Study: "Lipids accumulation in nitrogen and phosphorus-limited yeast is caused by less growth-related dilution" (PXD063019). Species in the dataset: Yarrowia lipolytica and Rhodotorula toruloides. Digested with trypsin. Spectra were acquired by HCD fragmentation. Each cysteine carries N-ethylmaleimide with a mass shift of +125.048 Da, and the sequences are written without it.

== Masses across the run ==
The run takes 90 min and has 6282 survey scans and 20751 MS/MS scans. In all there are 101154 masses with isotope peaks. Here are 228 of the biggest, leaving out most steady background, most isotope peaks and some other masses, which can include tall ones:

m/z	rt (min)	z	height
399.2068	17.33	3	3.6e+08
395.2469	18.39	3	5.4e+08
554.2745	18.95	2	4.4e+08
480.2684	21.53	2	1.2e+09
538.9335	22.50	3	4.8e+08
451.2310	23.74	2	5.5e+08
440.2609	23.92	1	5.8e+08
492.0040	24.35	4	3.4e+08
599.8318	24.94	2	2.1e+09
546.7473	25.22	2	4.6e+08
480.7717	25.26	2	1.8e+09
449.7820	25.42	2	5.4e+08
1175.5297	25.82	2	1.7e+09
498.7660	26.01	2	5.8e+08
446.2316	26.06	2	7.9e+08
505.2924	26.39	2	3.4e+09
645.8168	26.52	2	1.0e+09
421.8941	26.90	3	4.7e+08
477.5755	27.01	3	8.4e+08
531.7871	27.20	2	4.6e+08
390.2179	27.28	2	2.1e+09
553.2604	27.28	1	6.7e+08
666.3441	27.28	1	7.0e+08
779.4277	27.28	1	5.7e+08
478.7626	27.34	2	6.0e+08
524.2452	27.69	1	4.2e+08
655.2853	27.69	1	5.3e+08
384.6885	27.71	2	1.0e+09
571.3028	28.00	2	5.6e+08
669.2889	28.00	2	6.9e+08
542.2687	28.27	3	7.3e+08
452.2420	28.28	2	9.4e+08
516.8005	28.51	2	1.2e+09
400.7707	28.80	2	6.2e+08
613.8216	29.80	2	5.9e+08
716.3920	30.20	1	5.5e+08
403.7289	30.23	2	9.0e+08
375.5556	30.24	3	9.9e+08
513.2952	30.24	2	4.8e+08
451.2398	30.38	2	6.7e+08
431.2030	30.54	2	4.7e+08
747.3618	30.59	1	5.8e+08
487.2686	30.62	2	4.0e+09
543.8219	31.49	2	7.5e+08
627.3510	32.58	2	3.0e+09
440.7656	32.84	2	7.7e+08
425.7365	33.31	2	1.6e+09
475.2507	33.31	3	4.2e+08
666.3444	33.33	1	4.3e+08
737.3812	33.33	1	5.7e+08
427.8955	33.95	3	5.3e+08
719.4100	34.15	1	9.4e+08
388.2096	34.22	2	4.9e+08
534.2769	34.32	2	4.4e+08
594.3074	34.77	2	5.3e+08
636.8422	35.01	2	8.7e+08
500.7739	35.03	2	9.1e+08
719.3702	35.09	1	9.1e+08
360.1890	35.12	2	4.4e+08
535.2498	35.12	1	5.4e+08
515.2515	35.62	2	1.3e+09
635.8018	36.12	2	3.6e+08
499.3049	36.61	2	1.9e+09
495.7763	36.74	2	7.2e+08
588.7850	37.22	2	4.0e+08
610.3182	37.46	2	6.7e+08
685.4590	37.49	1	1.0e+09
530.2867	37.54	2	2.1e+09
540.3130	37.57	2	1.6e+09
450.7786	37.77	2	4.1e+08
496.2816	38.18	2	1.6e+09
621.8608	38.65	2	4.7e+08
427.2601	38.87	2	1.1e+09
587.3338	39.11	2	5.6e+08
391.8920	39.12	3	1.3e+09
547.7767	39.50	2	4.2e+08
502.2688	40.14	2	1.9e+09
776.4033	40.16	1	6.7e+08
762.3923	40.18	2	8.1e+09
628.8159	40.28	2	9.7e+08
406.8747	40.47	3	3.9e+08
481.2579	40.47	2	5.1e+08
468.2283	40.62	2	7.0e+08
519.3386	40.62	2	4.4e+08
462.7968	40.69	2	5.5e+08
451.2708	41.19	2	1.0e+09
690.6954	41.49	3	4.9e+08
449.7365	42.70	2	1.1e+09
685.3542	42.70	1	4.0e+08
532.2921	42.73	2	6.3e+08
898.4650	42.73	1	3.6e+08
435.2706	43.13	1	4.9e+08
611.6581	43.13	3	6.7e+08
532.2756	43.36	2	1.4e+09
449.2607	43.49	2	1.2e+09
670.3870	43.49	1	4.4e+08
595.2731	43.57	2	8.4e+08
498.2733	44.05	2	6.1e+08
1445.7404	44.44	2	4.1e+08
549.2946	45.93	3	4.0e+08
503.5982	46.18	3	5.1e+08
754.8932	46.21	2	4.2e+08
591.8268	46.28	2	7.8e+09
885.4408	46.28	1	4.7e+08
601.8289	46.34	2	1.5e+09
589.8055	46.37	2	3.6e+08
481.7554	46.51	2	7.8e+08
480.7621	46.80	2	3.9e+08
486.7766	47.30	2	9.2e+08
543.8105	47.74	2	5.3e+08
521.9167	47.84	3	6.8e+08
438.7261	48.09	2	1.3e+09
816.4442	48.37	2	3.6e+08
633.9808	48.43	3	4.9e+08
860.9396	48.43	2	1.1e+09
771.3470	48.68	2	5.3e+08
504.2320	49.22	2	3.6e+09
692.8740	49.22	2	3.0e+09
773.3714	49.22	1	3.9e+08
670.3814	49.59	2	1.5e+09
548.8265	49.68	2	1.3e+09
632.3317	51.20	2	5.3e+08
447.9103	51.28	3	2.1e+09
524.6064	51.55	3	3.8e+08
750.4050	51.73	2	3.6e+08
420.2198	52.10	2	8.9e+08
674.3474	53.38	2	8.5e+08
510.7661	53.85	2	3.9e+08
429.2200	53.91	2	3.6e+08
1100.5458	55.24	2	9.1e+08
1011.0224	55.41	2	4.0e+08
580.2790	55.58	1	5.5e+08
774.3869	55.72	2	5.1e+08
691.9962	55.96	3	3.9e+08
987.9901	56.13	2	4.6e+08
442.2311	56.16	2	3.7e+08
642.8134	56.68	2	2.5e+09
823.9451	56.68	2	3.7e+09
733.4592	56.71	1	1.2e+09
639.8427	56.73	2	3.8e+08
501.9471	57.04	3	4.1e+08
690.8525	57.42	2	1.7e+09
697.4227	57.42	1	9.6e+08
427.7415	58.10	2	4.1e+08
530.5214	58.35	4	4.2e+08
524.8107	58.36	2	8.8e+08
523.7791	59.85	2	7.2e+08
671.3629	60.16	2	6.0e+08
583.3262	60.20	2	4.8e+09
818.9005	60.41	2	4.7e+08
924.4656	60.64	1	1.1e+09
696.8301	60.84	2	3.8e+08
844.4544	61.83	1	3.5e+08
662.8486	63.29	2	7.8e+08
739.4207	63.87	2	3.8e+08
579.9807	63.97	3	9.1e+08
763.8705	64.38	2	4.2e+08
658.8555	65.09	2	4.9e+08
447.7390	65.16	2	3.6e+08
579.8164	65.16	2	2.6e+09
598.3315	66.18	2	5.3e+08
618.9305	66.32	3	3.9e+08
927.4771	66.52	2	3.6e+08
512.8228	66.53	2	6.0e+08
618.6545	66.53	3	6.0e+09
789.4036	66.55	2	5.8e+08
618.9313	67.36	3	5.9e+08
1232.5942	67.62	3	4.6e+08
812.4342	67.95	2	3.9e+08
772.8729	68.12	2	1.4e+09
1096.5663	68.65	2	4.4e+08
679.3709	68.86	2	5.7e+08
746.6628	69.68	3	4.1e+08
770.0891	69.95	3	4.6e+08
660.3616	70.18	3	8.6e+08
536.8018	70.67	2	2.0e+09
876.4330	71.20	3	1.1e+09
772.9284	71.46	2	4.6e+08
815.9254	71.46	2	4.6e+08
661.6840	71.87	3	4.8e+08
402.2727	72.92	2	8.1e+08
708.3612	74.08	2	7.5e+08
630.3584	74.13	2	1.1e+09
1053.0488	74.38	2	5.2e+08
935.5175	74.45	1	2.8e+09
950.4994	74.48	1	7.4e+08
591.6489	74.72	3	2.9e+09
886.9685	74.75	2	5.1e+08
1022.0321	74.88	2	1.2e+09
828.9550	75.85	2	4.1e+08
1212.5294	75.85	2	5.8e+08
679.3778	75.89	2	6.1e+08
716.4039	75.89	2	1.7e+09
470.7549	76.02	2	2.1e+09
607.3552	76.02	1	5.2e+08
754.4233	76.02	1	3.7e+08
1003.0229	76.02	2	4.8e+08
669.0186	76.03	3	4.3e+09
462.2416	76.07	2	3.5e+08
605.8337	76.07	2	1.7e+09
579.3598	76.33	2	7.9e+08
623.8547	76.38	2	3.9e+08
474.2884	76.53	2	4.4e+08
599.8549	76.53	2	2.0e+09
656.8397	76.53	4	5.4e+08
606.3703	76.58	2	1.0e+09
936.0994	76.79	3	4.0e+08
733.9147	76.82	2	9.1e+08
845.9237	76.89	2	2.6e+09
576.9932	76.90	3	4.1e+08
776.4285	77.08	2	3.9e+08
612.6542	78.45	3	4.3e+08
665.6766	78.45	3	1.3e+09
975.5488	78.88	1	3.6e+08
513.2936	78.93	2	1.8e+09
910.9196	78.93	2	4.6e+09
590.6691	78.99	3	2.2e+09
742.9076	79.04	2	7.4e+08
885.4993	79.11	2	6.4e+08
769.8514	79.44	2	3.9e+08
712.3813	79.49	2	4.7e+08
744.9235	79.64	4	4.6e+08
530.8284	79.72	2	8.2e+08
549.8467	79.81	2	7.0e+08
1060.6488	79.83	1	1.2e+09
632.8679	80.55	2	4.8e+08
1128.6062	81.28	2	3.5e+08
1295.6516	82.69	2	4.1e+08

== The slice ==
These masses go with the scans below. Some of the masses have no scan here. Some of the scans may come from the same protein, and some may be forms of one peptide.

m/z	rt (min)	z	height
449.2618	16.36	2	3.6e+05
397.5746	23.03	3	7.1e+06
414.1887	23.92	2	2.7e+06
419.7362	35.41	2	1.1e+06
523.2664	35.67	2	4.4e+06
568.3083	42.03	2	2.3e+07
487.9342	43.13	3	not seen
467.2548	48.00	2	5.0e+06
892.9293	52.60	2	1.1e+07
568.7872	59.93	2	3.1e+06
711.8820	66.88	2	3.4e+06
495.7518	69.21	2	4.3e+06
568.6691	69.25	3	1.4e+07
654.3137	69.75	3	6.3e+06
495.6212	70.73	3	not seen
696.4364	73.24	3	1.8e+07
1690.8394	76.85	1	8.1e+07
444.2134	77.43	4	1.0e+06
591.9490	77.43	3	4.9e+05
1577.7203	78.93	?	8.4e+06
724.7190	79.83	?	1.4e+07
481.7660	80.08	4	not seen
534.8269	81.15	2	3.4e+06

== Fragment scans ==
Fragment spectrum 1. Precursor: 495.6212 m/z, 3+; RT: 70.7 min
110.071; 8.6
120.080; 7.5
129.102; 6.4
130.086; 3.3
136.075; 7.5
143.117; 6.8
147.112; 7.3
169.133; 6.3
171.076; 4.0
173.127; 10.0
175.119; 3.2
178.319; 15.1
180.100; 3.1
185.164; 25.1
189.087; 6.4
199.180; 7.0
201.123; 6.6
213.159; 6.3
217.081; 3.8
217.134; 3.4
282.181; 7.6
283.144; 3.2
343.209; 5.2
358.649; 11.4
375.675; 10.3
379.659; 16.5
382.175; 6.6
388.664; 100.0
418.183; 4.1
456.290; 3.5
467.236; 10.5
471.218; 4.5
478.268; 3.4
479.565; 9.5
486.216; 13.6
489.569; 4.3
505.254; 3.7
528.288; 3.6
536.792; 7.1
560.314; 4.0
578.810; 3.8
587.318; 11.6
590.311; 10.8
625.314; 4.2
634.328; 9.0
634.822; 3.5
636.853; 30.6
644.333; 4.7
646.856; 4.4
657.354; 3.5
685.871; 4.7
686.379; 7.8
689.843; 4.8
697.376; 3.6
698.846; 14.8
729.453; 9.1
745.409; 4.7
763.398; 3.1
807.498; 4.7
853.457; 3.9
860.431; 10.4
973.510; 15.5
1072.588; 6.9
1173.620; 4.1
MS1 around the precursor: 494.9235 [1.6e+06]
Leading candidate: LVVTVIDTCLRK 99%
Protein: DNA polymerase (Rt10032_c01g0450, A0A511K7V3)
Peaks accounted for:
- 129.102: y1-H2O
- 130.086: y1-NH3
- 147.112: y1
- 185.164: a2
- 213.159: b2
- 528.288: y8-NH3²⁺
- 536.792: y8²⁺
- 578.810: y9-NH3²⁺
- 587.318: y9²⁺
- 636.853: y10²⁺
- 686.379: y11²⁺
- 745.409: y5
- 860.431: y6
- 973.510: y7
- 1072.588: y8
- 1173.620: y9

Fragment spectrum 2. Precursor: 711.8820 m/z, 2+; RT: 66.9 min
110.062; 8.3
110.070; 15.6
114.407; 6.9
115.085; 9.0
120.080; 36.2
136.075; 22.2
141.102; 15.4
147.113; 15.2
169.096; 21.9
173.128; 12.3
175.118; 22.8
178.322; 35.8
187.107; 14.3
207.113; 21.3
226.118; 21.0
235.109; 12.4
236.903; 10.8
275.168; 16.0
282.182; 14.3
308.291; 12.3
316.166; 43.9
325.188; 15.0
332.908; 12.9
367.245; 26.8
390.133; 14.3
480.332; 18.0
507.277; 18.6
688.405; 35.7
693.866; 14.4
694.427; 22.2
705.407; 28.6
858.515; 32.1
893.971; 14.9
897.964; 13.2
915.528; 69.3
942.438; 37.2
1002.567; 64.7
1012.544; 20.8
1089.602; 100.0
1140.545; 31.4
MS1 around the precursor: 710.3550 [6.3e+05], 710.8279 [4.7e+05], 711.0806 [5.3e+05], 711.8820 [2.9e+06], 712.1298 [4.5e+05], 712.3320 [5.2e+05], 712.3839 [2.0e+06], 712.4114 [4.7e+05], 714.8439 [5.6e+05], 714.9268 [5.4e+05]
Leading candidate: FSVSSGGLASALAGAK 99%
Protein: alpha,alpha-trehalose-phosphate synthase (UDP-forming) (AAT19DRAFT_11389, A0A2S9ZWM2)
Peaks accounted for:
- 120.080: Imm-F
- 147.113: y1
- 207.113: a2
- 235.109: b2
- 275.168: y3
- 316.166: b3-H2O
- 688.405: y8
- 858.515: y10
- 915.528: y11
- 1002.567: y12
- 1089.602: y13

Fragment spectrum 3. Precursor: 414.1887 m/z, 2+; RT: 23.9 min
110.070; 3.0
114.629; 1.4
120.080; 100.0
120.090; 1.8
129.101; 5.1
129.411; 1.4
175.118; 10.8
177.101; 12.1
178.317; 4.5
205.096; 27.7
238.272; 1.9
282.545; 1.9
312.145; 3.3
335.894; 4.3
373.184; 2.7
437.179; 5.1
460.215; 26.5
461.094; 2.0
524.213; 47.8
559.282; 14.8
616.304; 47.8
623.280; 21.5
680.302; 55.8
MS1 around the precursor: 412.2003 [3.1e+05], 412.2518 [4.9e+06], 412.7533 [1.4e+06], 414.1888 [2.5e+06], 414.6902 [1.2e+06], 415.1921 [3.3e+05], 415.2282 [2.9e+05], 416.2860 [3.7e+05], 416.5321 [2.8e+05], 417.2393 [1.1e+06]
Leading candidate: FGVSM(ox)DR 99%
Protein: Eukaryotic mitochondrial regulator protein-domain containing protein (FGENESH: predicted gene_17.77, A0A0K3CQU3)
Peaks accounted for:
- 120.080: Imm-F
- 175.118: y1
- 177.101: a2
- 205.096: b2
- 312.145: y5²⁺
- 373.184: b4-H2O
- 437.179: y3
- 460.215: y4-CH4SO
- 524.213: y4
- 559.282: y5-CH4SO
- 616.304: y6-CH4SO
- 623.280: y5
- 680.302: y6

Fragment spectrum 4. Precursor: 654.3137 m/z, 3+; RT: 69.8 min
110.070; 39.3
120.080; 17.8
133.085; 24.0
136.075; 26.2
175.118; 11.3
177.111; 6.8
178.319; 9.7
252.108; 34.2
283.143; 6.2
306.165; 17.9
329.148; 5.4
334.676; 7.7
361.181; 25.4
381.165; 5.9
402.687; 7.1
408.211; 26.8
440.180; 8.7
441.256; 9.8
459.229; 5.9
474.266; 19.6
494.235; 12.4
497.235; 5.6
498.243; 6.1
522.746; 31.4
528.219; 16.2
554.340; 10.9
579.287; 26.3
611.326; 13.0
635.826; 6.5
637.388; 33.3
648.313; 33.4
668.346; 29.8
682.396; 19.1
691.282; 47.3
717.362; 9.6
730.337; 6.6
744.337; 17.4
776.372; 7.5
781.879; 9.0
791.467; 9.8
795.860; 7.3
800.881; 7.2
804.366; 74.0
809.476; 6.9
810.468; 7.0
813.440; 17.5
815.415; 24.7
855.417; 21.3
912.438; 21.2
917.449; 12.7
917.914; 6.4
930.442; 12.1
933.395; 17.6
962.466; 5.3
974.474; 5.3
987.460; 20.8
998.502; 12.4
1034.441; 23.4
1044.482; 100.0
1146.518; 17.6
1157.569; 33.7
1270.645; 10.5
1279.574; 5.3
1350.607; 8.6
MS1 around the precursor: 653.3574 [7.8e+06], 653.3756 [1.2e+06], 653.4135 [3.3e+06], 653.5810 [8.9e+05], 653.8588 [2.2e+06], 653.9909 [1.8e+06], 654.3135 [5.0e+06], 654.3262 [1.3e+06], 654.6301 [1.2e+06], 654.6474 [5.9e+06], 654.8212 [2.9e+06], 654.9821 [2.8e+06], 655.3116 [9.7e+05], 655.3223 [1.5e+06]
Leading candidate: HNFEYLLGGDFGHLGER 99%
Protein: Phosphodiesterase (FGENESH: predicted gene_18.17, A0A0K3CSJ4)
Peaks accounted for:
- 110.070: Imm-H
- 120.080: Imm-F
- 136.075: Imm-Y
- 175.118: y1
- 252.108: b2
- 306.165: y5²⁺
- 334.676: y6²⁺
- 361.181: y3
- 381.165: b3-H2O
- 402.687: b6²⁺
- 408.211: y7²⁺
- 440.180: internal FEY
- 459.229: b7²⁺
- 474.266: y4
- 494.235: y9²⁺
- 522.746: y10²⁺
- 528.219: b4
- 579.287: y11²⁺
- 611.326: y5
- 635.826: y12²⁺
- 648.313: precursor-H2O³⁺
- 668.346: y6
- 691.282: b5
- 717.362: y13²⁺
- 744.337: b13²⁺
- 776.372: a6
- 781.879: y14²⁺
- 800.881: b14²⁺
- 804.366: b6
- 815.415: y7
- 855.417: y15²⁺
- 912.438: y16²⁺
- 917.449: b7
- 930.442: y8
- 974.474: b8
- 987.460: y9
- 1044.482: y10
- 1146.518: b10
- 1157.569: y11
- 1270.645: y12
- 1350.607: b12

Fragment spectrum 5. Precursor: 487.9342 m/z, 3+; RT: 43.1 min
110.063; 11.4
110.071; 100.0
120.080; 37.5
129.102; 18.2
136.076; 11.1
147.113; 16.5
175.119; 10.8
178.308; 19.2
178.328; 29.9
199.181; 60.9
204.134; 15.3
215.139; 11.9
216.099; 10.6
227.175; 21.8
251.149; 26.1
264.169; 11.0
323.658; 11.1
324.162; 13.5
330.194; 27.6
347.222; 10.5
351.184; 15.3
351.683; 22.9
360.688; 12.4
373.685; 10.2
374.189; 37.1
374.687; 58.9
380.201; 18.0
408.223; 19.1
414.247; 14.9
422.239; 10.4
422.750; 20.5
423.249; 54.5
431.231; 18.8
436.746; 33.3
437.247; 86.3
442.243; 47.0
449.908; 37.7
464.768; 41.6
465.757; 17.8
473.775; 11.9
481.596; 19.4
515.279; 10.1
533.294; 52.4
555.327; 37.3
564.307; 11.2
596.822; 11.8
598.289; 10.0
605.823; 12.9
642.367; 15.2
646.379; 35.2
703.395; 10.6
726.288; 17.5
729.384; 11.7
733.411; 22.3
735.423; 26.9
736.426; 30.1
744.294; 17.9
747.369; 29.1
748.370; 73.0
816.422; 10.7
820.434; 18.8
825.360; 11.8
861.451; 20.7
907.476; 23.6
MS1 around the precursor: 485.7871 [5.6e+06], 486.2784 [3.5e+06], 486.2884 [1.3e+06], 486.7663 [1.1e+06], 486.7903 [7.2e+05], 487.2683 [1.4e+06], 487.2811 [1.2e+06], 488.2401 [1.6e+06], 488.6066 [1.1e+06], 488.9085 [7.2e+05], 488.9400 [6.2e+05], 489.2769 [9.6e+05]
Leading candidate: GREVISSSLDGTIK 98%
Protein: FGENESH: predicted gene_4.104 protein (FGENESH: predicted gene_4.104, A0A0K3CD05)
Peaks accounted for:
- 129.102: y1-H2O
- 147.113: y1
- 414.247: a4
- 442.243: b4
- 515.279: y5-H2O
- 533.294: y5
- 555.327: b5
- 646.379: y6
- 729.384: b7
- 733.411: y7
- 816.422: b8
- 907.476: y9

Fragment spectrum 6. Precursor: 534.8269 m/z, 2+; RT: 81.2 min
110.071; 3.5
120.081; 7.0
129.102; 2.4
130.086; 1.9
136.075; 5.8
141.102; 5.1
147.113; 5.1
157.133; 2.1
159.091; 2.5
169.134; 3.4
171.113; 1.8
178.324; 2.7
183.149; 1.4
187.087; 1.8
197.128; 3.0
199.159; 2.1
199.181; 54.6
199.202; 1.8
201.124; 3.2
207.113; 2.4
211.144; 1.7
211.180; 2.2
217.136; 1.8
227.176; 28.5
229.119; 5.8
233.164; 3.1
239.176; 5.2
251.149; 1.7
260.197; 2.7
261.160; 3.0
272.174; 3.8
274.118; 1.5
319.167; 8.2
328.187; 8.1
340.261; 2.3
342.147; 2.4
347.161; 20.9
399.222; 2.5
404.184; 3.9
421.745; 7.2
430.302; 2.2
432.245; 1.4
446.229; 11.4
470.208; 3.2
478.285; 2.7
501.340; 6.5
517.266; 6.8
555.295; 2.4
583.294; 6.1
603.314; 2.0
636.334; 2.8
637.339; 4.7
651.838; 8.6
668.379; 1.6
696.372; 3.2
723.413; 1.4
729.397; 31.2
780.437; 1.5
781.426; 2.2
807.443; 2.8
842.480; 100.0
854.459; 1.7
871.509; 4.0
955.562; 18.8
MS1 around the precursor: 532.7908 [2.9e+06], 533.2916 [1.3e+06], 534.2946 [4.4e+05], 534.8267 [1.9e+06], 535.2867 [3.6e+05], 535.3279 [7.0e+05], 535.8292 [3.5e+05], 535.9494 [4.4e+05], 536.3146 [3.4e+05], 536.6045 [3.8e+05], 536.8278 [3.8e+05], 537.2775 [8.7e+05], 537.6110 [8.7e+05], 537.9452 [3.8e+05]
Leading candidate: LLLCAGLIK 99%
Protein: Phosphodiesterase (FGENESH: predicted gene_18.17, A0A0K3CSJ4)
Peaks accounted for:
- 129.102: y1-H2O
- 130.086: y1-NH3
- 147.113: y1
- 171.113: internal GL
- 199.181: a2
- 227.176: b2
- 260.197: y2
- 340.261: b3
- 342.147: internal LC
- 421.745: y7²⁺
- 430.302: y4
- 470.208: internal LCAG
- 478.285: y8²⁺
- 501.340: y5
- 668.379: a6
- 696.372: b6
- 729.397: y6
- 842.480: y7
- 955.562: y8

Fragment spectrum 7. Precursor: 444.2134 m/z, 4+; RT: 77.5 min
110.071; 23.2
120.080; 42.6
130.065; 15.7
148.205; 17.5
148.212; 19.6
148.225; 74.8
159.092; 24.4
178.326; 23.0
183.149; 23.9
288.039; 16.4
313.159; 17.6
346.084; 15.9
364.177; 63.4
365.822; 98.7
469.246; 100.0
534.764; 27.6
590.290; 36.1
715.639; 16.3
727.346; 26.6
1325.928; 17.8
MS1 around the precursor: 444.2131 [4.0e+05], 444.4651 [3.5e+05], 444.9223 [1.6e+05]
Leading candidate: FGTVDWMPIHFMHR 90%
Protein: alpha,alpha-trehalose-phosphate synthase (UDP-forming) (AAT19DRAFT_11389, A0A2S9ZWM2)
Peaks accounted for:
- 110.071: Imm-H
- 120.080: Imm-F
- 159.092: Imm-W
- 364.177: y5²⁺
- 469.246: y7²⁺
- 534.764: y8²⁺
- 590.290: y4
- 727.346: y5

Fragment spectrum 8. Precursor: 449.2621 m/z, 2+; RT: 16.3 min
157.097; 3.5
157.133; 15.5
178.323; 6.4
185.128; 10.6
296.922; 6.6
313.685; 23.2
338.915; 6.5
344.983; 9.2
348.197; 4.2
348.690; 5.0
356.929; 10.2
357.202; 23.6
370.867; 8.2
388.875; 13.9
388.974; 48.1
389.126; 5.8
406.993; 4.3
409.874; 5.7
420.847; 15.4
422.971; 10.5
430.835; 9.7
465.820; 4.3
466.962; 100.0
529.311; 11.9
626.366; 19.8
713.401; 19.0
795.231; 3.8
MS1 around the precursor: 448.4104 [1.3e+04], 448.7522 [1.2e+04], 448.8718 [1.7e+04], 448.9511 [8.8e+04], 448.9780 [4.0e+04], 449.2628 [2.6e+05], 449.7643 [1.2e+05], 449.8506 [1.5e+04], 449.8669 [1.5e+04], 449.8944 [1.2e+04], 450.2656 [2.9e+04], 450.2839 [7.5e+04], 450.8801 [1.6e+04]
Leading candidate: unassigned

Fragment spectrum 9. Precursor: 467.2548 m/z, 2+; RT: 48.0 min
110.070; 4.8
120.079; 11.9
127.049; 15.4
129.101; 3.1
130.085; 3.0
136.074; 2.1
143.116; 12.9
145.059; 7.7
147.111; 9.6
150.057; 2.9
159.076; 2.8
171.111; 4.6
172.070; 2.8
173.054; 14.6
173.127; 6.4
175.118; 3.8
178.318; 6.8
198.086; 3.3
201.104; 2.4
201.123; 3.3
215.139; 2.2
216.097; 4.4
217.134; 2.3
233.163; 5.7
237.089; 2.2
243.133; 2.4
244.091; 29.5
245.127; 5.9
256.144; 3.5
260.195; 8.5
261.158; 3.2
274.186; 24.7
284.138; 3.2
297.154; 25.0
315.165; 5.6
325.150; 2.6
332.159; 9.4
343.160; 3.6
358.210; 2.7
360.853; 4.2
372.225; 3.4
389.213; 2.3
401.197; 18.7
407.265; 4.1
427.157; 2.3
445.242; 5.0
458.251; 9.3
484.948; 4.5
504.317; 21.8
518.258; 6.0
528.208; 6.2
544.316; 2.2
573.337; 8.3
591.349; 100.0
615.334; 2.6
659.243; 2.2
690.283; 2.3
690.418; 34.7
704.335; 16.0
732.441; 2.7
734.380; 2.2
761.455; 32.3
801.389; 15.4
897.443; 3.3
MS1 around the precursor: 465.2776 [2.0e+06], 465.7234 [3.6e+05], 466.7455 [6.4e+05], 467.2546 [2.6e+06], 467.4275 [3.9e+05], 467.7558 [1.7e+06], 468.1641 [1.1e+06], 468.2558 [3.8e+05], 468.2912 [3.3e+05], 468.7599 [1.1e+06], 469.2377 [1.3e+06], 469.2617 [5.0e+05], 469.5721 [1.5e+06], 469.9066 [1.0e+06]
Leading candidate: GDAVSPFIK 99%
Protein: DNA polymerase (Rt10032_c01g0450, A0A511K7V3)
Peaks accounted for:
- 120.079: Imm-F
- 129.101: y1-H2O
- 130.085: y1-NH3
- 143.116: internal AV-CO
- 145.059: a2
- 147.111: y1
- 171.111: internal AV
- 173.054: b2
- 216.097: a3
- 217.134: internal PF-CO
- 233.163: internal FI-CO
- 244.091: b3
- 245.127: internal PF
- 260.195: y2
- 261.158: internal FI
- 315.165: a4
- 325.150: b4-H2O
- 332.159: internal SPF
- 343.160: b4
- 358.210: internal PFI
- 372.225: y7-H2O²⁺
- 407.265: y3
- 445.242: internal SPFI
- 458.251: precursor-H2O²⁺
- 504.317: y4
- 573.337: y5-H2O
- 591.349: y5
- 690.418: y6
- 761.455: y7

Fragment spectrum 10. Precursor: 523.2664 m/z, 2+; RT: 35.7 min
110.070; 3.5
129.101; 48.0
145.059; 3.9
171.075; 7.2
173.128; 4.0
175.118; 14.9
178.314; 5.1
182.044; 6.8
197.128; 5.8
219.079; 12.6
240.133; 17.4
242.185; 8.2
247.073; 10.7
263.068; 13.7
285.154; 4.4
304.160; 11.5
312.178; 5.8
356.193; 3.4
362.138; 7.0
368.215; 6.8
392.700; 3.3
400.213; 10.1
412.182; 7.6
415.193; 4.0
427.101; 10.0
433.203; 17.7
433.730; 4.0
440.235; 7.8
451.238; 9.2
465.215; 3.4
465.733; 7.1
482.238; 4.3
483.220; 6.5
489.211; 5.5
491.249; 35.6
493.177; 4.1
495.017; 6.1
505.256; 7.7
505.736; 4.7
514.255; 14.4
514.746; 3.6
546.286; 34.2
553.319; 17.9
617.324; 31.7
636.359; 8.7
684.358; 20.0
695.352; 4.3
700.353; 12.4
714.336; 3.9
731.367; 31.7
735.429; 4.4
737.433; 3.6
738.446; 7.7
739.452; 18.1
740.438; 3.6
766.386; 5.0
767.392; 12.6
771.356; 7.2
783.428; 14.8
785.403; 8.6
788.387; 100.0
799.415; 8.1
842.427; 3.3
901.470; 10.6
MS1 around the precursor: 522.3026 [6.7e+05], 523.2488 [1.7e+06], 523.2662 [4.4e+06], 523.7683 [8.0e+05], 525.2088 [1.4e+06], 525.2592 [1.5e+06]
Leading candidate: GSLGNALEER 99%
Protein: Phosphodiesterase (FGENESH: predicted gene_18.17, A0A0K3CSJ4)
Peaks accounted for:
- 145.059: b2
- 175.118: y1
- 240.133: b3-H2O
- 285.154: internal LGN
- 304.160: y2
- 356.193: internal LGNA
- 412.182: b5-NH3
- 415.193: y3-H2O
- 433.203: y3
- 451.238: y8²⁺
- 482.238: b6-H2O
- 483.220: b6-NH3
- 514.255: precursor-H2O²⁺
- 546.286: y4
- 617.324: y5
- 714.336: y6-NH3
- 731.367: y6
- 771.356: y7-NH3
- 788.387: y7
- 901.470: y8

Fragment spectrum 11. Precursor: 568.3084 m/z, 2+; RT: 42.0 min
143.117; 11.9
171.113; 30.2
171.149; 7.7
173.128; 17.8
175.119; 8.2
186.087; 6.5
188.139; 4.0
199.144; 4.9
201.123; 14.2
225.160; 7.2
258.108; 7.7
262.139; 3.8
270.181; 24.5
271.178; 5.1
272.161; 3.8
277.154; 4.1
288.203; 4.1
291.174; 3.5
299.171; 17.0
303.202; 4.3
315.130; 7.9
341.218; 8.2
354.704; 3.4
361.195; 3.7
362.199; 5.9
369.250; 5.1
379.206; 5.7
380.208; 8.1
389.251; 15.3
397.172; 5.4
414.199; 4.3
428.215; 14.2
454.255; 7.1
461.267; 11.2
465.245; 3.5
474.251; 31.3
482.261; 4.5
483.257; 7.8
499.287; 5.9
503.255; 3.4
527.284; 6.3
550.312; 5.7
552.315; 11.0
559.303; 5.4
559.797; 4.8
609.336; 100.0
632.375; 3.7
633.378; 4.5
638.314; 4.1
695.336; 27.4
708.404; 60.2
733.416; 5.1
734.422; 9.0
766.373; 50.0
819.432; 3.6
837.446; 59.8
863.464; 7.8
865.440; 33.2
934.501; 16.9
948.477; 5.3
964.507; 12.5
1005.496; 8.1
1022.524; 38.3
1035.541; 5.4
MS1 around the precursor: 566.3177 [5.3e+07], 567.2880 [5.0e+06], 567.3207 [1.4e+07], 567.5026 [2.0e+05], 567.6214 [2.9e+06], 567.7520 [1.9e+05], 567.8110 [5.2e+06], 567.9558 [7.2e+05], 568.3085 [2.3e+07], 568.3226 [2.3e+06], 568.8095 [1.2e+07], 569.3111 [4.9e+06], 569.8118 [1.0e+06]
Leading candidate: LGQEVGYTIR 99%
Protein: RNA helicase (FGENESH: predicted gene_10.263, A0A0K3CM74)
Peaks accounted for:
- 143.117: a2
- 171.113: b2
- 175.119: y1
- 186.087: internal GQ
- 258.108: internal QE
- 271.178: a3
- 288.203: y2
- 299.171: b3
- 315.130: internal GQE
- 354.704: y6²⁺
- 389.251: y3
- 414.199: internal GQEV
- 428.215: b4
- 474.251: y8-H2O²⁺
- 483.257: y8²⁺
- 499.287: a5
- 503.255: y9-NH3²⁺
- 527.284: b5
- 552.315: y4
- 559.303: precursor-H2O²⁺
- 559.797: precursor-NH3²⁺
- 609.336: y5
- 708.404: y6
- 819.432: y7-H2O
- 837.446: y7
- 948.477: y8-NH3
- 1005.496: y9-NH3
- 1022.524: y9

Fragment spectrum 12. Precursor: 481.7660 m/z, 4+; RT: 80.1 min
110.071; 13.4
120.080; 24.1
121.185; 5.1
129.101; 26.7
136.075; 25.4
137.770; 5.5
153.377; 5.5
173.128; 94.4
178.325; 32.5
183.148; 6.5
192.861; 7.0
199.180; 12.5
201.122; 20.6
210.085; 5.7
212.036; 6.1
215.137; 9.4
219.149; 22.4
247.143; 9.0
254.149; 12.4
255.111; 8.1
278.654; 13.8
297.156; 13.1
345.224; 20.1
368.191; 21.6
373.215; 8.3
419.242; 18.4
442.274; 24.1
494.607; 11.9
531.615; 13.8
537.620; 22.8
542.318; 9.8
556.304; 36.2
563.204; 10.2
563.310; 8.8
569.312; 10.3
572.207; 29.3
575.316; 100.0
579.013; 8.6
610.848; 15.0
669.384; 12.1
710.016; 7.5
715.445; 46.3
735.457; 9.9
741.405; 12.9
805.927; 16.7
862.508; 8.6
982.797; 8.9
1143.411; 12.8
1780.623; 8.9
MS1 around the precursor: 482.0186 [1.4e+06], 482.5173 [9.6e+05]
Leading candidate: SILENFHTVTLIHMLR 99%
Protein: Phosphodiesterase (FGENESH: predicted gene_18.17, A0A0K3CSJ4)
Peaks accounted for:
- 110.071: Imm-H
- 120.080: Imm-F
- 173.128: a2
- 201.122: b2
- 215.137: internal TL
- 278.654: y4²⁺
- 419.242: y3
- 494.607: y12³⁺
- 537.620: y13³⁺
- 542.318: y9²⁺
- 556.304: y4
- 575.316: y14³⁺
- 610.848: y10²⁺
- 669.384: y5
- 741.405: y12²⁺
- 805.927: y13²⁺

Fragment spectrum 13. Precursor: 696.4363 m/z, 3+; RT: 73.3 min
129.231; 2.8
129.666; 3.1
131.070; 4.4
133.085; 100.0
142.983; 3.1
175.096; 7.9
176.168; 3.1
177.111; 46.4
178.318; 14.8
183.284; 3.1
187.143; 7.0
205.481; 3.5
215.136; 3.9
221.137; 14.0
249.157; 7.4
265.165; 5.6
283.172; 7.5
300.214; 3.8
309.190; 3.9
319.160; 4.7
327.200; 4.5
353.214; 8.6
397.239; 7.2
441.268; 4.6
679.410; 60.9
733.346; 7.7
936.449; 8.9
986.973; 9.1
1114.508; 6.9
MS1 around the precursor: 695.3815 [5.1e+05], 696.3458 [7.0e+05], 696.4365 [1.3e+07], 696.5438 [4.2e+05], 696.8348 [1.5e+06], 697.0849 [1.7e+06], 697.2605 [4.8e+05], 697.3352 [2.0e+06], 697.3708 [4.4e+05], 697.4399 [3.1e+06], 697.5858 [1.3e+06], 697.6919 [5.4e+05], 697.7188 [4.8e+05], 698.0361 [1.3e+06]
Leading candidate: unknown

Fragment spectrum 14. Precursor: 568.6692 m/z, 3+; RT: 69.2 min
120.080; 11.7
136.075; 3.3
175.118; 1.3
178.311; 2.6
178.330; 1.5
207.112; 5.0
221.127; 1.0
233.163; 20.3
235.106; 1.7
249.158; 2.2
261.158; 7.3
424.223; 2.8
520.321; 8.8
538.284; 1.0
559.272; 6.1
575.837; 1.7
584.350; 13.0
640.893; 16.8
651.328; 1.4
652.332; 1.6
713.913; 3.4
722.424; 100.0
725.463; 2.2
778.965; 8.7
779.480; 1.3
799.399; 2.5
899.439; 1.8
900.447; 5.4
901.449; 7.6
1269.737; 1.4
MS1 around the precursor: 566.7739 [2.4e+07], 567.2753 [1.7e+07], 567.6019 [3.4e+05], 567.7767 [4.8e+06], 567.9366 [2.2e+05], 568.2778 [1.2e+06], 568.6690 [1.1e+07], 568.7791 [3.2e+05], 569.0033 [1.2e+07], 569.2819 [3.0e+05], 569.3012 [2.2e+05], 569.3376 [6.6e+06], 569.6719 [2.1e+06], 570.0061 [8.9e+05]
Leading candidate: FIYLQGTRPLLLNR 99%
Protein: a variant or close relative of DNA polymerase (Rt10032_c01g0450, A0A511K7V3)
Peaks accounted for:
- 120.080: Imm-F
- 136.075: Imm-Y
- 175.118: y1
- 233.163: a2
- 261.158: b2
- 424.223: b3
- 520.321: y9²⁺
- 575.837: y10-NH3²⁺
- 584.350: y10²⁺
- 640.893: y11²⁺
- 713.913: y12-NH3²⁺
- 722.424: y12²⁺
- 725.463: y6
- 778.965: y13²⁺

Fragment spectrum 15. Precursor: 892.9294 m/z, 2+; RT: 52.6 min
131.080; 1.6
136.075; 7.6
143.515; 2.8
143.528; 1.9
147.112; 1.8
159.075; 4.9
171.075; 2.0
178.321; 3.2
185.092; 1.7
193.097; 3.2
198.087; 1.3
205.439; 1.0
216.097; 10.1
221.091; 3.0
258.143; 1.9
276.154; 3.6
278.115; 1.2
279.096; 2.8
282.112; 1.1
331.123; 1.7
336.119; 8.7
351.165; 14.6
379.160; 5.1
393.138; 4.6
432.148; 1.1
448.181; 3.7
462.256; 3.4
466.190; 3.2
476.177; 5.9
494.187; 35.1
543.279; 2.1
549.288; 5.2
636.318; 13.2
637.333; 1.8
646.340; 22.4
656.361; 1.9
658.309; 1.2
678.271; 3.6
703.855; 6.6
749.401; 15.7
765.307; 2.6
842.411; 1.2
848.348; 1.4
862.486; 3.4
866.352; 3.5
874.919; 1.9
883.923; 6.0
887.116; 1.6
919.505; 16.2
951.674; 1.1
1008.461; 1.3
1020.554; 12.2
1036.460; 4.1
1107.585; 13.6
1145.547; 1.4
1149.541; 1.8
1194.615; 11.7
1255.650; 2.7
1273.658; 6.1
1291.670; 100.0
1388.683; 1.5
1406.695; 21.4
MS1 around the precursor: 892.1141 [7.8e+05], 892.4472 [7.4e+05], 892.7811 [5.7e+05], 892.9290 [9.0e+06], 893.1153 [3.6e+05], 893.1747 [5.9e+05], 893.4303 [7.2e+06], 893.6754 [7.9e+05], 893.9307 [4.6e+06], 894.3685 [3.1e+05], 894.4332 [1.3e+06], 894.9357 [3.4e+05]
Leading candidate: TGGYDPSSTGILSSSVEK 99%
Protein: Phosphodiesterase (FGENESH: predicted gene_18.17, A0A0K3CSJ4)
Peaks accounted for:
- 131.080: a2
- 136.075: Imm-Y
- 147.112: y1
- 159.075: b2
- 185.092: internal PS
- 193.097: internal GY-CO
- 198.087: b3-H2O
- 216.097: b3
- 221.091: internal GY
- 258.143: y2-H2O
- 276.154: y2
- 279.096: internal YD
- 336.119: internal GYD
- 351.165: a4
- 379.160: b4
- 393.138: internal GGYD
- 462.256: y4
- 466.190: a5
- 476.177: b5-H2O
- 494.187: b5
- 543.279: internal PSSTGI
- 549.288: y5
- 636.318: y6
- 637.333: y13-H2O²⁺
- 646.340: y13²⁺
- 678.271: b7
- 703.855: y14²⁺
- 749.401: y7
- 765.307: b8
- 842.411: y17²⁺
- 848.348: b9-H2O
- 862.486: y8
- 866.352: b9
- 883.923: precursor-H2O²⁺
- 919.505: y9
- 1008.461: a11
- 1020.554: y10
- 1036.460: b11
- 1107.585: y11
- 1149.541: b12
- 1194.615: y12
- 1273.658: y13-H2O
- 1291.670: y13
- 1388.683: y14-H2O
- 1406.695: y14

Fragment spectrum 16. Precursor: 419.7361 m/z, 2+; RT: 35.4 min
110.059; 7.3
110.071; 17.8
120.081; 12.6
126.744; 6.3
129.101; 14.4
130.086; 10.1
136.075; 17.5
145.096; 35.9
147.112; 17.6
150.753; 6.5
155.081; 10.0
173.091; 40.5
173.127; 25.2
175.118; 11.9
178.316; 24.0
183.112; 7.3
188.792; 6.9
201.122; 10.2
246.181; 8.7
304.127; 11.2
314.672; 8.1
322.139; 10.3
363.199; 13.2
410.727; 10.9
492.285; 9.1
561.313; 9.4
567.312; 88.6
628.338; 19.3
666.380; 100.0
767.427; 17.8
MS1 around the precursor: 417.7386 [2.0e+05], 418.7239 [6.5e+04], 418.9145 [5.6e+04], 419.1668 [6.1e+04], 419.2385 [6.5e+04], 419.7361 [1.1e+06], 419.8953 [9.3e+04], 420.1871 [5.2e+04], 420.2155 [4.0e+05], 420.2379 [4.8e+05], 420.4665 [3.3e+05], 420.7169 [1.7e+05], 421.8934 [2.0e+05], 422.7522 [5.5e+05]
Leading candidate: ATSSFVVK 75%
Protein: RHTO0S02e15742g1_1 (RHTO0S_02e15742g, A0A061AS36), if the peptide is right
Peaks accounted for:
- 120.081: Imm-F
- 129.101: y1-H2O
- 130.086: y1-NH3
- 145.096: a2
- 147.112: y1
- 155.081: b2-H2O
- 173.091: b2
- 246.181: y2
- 304.127: internal SSF-H2O
- 322.139: internal SSF
- 410.727: precursor-H2O²⁺
- 666.380: y6
- 767.427: y7

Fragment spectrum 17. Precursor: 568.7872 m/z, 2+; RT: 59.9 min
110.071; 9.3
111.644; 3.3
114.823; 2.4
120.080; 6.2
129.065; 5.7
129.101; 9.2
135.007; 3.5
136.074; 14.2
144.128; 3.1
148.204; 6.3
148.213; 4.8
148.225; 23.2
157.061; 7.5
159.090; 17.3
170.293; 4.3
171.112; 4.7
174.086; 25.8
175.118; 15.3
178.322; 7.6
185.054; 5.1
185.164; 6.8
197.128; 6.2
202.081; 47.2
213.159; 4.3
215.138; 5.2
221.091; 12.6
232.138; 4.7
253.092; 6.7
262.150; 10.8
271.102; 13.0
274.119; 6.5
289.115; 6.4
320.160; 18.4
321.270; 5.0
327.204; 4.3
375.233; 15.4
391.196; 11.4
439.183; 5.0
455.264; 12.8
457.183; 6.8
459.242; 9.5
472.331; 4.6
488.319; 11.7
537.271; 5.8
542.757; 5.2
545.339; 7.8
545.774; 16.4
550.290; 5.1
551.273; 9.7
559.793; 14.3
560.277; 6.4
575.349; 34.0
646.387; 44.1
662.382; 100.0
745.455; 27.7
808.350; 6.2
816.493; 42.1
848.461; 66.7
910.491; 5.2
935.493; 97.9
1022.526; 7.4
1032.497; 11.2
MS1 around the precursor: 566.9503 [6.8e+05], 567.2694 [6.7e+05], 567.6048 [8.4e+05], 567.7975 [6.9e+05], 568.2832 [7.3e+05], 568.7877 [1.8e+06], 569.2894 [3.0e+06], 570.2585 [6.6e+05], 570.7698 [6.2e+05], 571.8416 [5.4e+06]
Leading candidate: NSSWSSLLSR 99%
Protein: Nucleotide-diphospho-sugar transferase domain-containing protein (AAT19DRAFT_10902, A0A2S9ZYA6)
Peaks accounted for:
- 159.090: Imm-W
- 174.086: a2
- 175.118: y1
- 185.054: b2-NH3
- 202.081: b2
- 262.150: y2
- 271.102: b3-H2O
- 274.119: internal SW
- 289.115: b3
- 375.233: y3
- 457.183: b4-H2O
- 459.242: y8-H2O²⁺
- 488.319: y4
- 560.277: precursor-NH3²⁺
- 575.349: y5
- 662.382: y6
- 848.461: y7
- 935.493: y8
- 1022.526: y9

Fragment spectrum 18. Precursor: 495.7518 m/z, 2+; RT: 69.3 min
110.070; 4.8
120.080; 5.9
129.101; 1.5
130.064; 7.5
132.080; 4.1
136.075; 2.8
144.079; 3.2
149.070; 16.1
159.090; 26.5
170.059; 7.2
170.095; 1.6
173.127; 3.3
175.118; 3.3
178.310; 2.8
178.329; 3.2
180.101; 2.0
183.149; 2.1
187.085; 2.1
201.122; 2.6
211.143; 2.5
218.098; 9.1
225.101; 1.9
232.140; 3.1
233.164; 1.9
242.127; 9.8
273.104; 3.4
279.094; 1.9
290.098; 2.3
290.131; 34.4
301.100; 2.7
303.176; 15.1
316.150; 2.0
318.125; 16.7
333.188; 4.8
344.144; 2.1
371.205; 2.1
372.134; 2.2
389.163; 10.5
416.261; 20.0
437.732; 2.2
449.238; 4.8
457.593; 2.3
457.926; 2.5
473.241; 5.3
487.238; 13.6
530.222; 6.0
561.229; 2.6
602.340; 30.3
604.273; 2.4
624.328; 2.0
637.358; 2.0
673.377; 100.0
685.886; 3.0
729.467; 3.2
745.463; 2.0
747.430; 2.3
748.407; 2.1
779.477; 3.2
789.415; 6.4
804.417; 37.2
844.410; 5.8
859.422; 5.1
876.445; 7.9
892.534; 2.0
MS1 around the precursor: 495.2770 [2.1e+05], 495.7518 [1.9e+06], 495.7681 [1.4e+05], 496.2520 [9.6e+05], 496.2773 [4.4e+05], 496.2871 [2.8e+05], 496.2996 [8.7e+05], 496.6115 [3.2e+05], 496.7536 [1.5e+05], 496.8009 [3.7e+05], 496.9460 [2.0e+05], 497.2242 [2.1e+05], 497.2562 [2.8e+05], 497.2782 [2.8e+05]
Leading candidate: WMAWLAGR 99%
Protein: Nucleotide-diphospho-sugar transferase domain-containing protein (AAT19DRAFT_10902, A0A2S9ZYA6)
Peaks accounted for:
- 159.090: Imm-W
- 175.118: y1
- 232.140: y2
- 290.131: a2
- 303.176: y3
- 318.125: b2
- 371.205: internal AWL
- 389.163: b3
- 416.261: y4
- 487.238: precursor-NH3²⁺
- 602.340: y5
- 673.377: y6
- 804.417: y7

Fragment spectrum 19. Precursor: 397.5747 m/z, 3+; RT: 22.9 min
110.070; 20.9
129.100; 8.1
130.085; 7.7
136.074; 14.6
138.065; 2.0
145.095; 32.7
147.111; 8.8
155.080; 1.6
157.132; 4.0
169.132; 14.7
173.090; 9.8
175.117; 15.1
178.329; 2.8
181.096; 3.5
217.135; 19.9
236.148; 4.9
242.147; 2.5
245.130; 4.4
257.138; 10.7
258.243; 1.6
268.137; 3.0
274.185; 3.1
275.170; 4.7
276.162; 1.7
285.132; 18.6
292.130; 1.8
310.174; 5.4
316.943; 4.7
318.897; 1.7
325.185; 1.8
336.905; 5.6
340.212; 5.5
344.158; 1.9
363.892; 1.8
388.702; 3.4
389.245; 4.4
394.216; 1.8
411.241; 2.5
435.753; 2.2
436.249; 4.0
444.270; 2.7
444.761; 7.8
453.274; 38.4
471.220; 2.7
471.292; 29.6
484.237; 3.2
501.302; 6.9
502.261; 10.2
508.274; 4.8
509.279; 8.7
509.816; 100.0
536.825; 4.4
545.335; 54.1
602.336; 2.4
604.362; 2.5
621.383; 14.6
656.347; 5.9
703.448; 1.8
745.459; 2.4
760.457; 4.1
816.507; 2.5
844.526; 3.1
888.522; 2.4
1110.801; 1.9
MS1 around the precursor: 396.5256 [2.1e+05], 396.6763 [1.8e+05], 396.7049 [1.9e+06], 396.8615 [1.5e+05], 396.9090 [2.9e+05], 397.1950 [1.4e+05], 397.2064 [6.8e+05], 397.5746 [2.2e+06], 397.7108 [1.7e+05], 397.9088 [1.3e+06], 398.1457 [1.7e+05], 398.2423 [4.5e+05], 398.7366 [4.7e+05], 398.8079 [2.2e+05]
Leading candidate: TAIQRPLHVR 99%
Protein: Phosphodiesterase (FGENESH: predicted gene_18.17, A0A0K3CSJ4)
Peaks accounted for:
- 110.070: Imm-H
- 145.095: a2
- 155.080: b2-H2O
- 173.090: b2
- 175.117: y1
- 242.147: internal IQ
- 274.185: y2
- 340.212: y8³⁺
- 363.892: y9³⁺
- 389.245: y6²⁺
- 394.216: y3-NH3
- 411.241: y3
- 444.761: y7-NH3²⁺
- 453.274: y7²⁺
- 501.302: y8-NH3²⁺
- 509.816: y8²⁺
- 536.825: y9-NH3²⁺
- 545.335: y9²⁺
- 604.362: y5-NH3
- 621.383: y5
- 760.457: y6-NH3
- 888.522: y7-NH3

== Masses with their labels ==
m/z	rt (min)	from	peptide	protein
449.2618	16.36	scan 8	unlabelled	-
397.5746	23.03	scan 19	TAIQRPLHVR	Phosphodiesterase (A0A0K3CSJ4)
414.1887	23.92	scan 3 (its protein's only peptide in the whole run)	FGVSM(ox)DR	Eukaryotic mitochondrial regulator protein-domain containing protein (A0A0K3CQU3) (rests on one peptide)
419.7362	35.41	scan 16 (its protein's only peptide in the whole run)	ATSSFVVK (uncertain)	RHTO0S02e15742g1_1 (A0A061AS36), if the peptide is right (rests on one peptide)
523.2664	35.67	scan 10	GSLGNALEER	Phosphodiesterase (A0A0K3CSJ4)
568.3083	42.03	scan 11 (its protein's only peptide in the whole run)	LGQEVGYTIR	RNA helicase (A0A0K3CM74) (rests on one peptide)
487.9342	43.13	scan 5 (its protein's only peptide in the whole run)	GREVISSSLDGTIK	FGENESH: predicted gene_4.104 protein (A0A0K3CD05) (rests on one peptide)
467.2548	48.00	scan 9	GDAVSPFIK	DNA polymerase (A0A511K7V3)
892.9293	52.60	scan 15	TGGYDPSSTGILSSSVEK	Phosphodiesterase (A0A0K3CSJ4)
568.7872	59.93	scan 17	NSSWSSLLSR	Nucleotide-diphospho-sugar transferase domain-containing protein (A0A2S9ZYA6)
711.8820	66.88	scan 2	FSVSSGGLASALAGAK	alpha,alpha-trehalose-phosphate synthase (UDP-forming) (A0A2S9ZWM2)
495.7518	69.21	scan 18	WMAWLAGR	Nucleotide-diphospho-sugar transferase domain-containing protein (A0A2S9ZYA6)
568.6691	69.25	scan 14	FIYLQGTRPLLLNR	a variant or close relative of DNA polymerase (A0A511K7V3)
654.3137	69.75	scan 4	HNFEYLLGGDFGHLGER	Phosphodiesterase (A0A0K3CSJ4)
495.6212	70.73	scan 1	LVVTVIDTCLRK	DNA polymerase (A0A511K7V3)
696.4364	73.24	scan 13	unlabelled	-
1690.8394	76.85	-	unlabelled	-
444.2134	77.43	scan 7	FGTVDWMPIHFMHR	alpha,alpha-trehalose-phosphate synthase (UDP-forming) (A0A2S9ZWM2)
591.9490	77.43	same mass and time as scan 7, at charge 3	FGTVDWMPIHFMHR	alpha,alpha-trehalose-phosphate synthase (UDP-forming) (A0A2S9ZWM2)
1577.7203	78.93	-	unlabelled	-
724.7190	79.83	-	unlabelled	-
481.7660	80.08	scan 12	SILENFHTVTLIHMLR	Phosphodiesterase (A0A0K3CSJ4)
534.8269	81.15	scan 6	LLLCAGLIK	Phosphodiesterase (A0A0K3CSJ4)

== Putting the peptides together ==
- Scans 1, 9 and 14: 3 peptides of DNA polymerase (Rt10032_c01g0450, A0A511K7V3) or of its close relatives.
- Scans 2 and 7: 2 peptides of alpha,alpha-trehalose-phosphate synthase (UDP-forming) (AAT19DRAFT_11389, A0A2S9ZWM2). These scans cover residues 56-71 and 415-428 of its 576 residues.
- Scans 4, 6, 10, 12, 15 and 19: 6 peptides of Phosphodiesterase (FGENESH: predicted gene_18.17, A0A0K3CSJ4). These scans cover residues 528-543, 545-561, 611-619, 813-822, 884-901 and 928-937 of its 983 residues.
- Scans 17 and 18: 2 peptides of Nucleotide-diphospho-sugar transferase domain-containing protein (AAT19DRAFT_10902, A0A2S9ZYA6). These scans cover residues 25-34 and 95-102 of its 870 residues.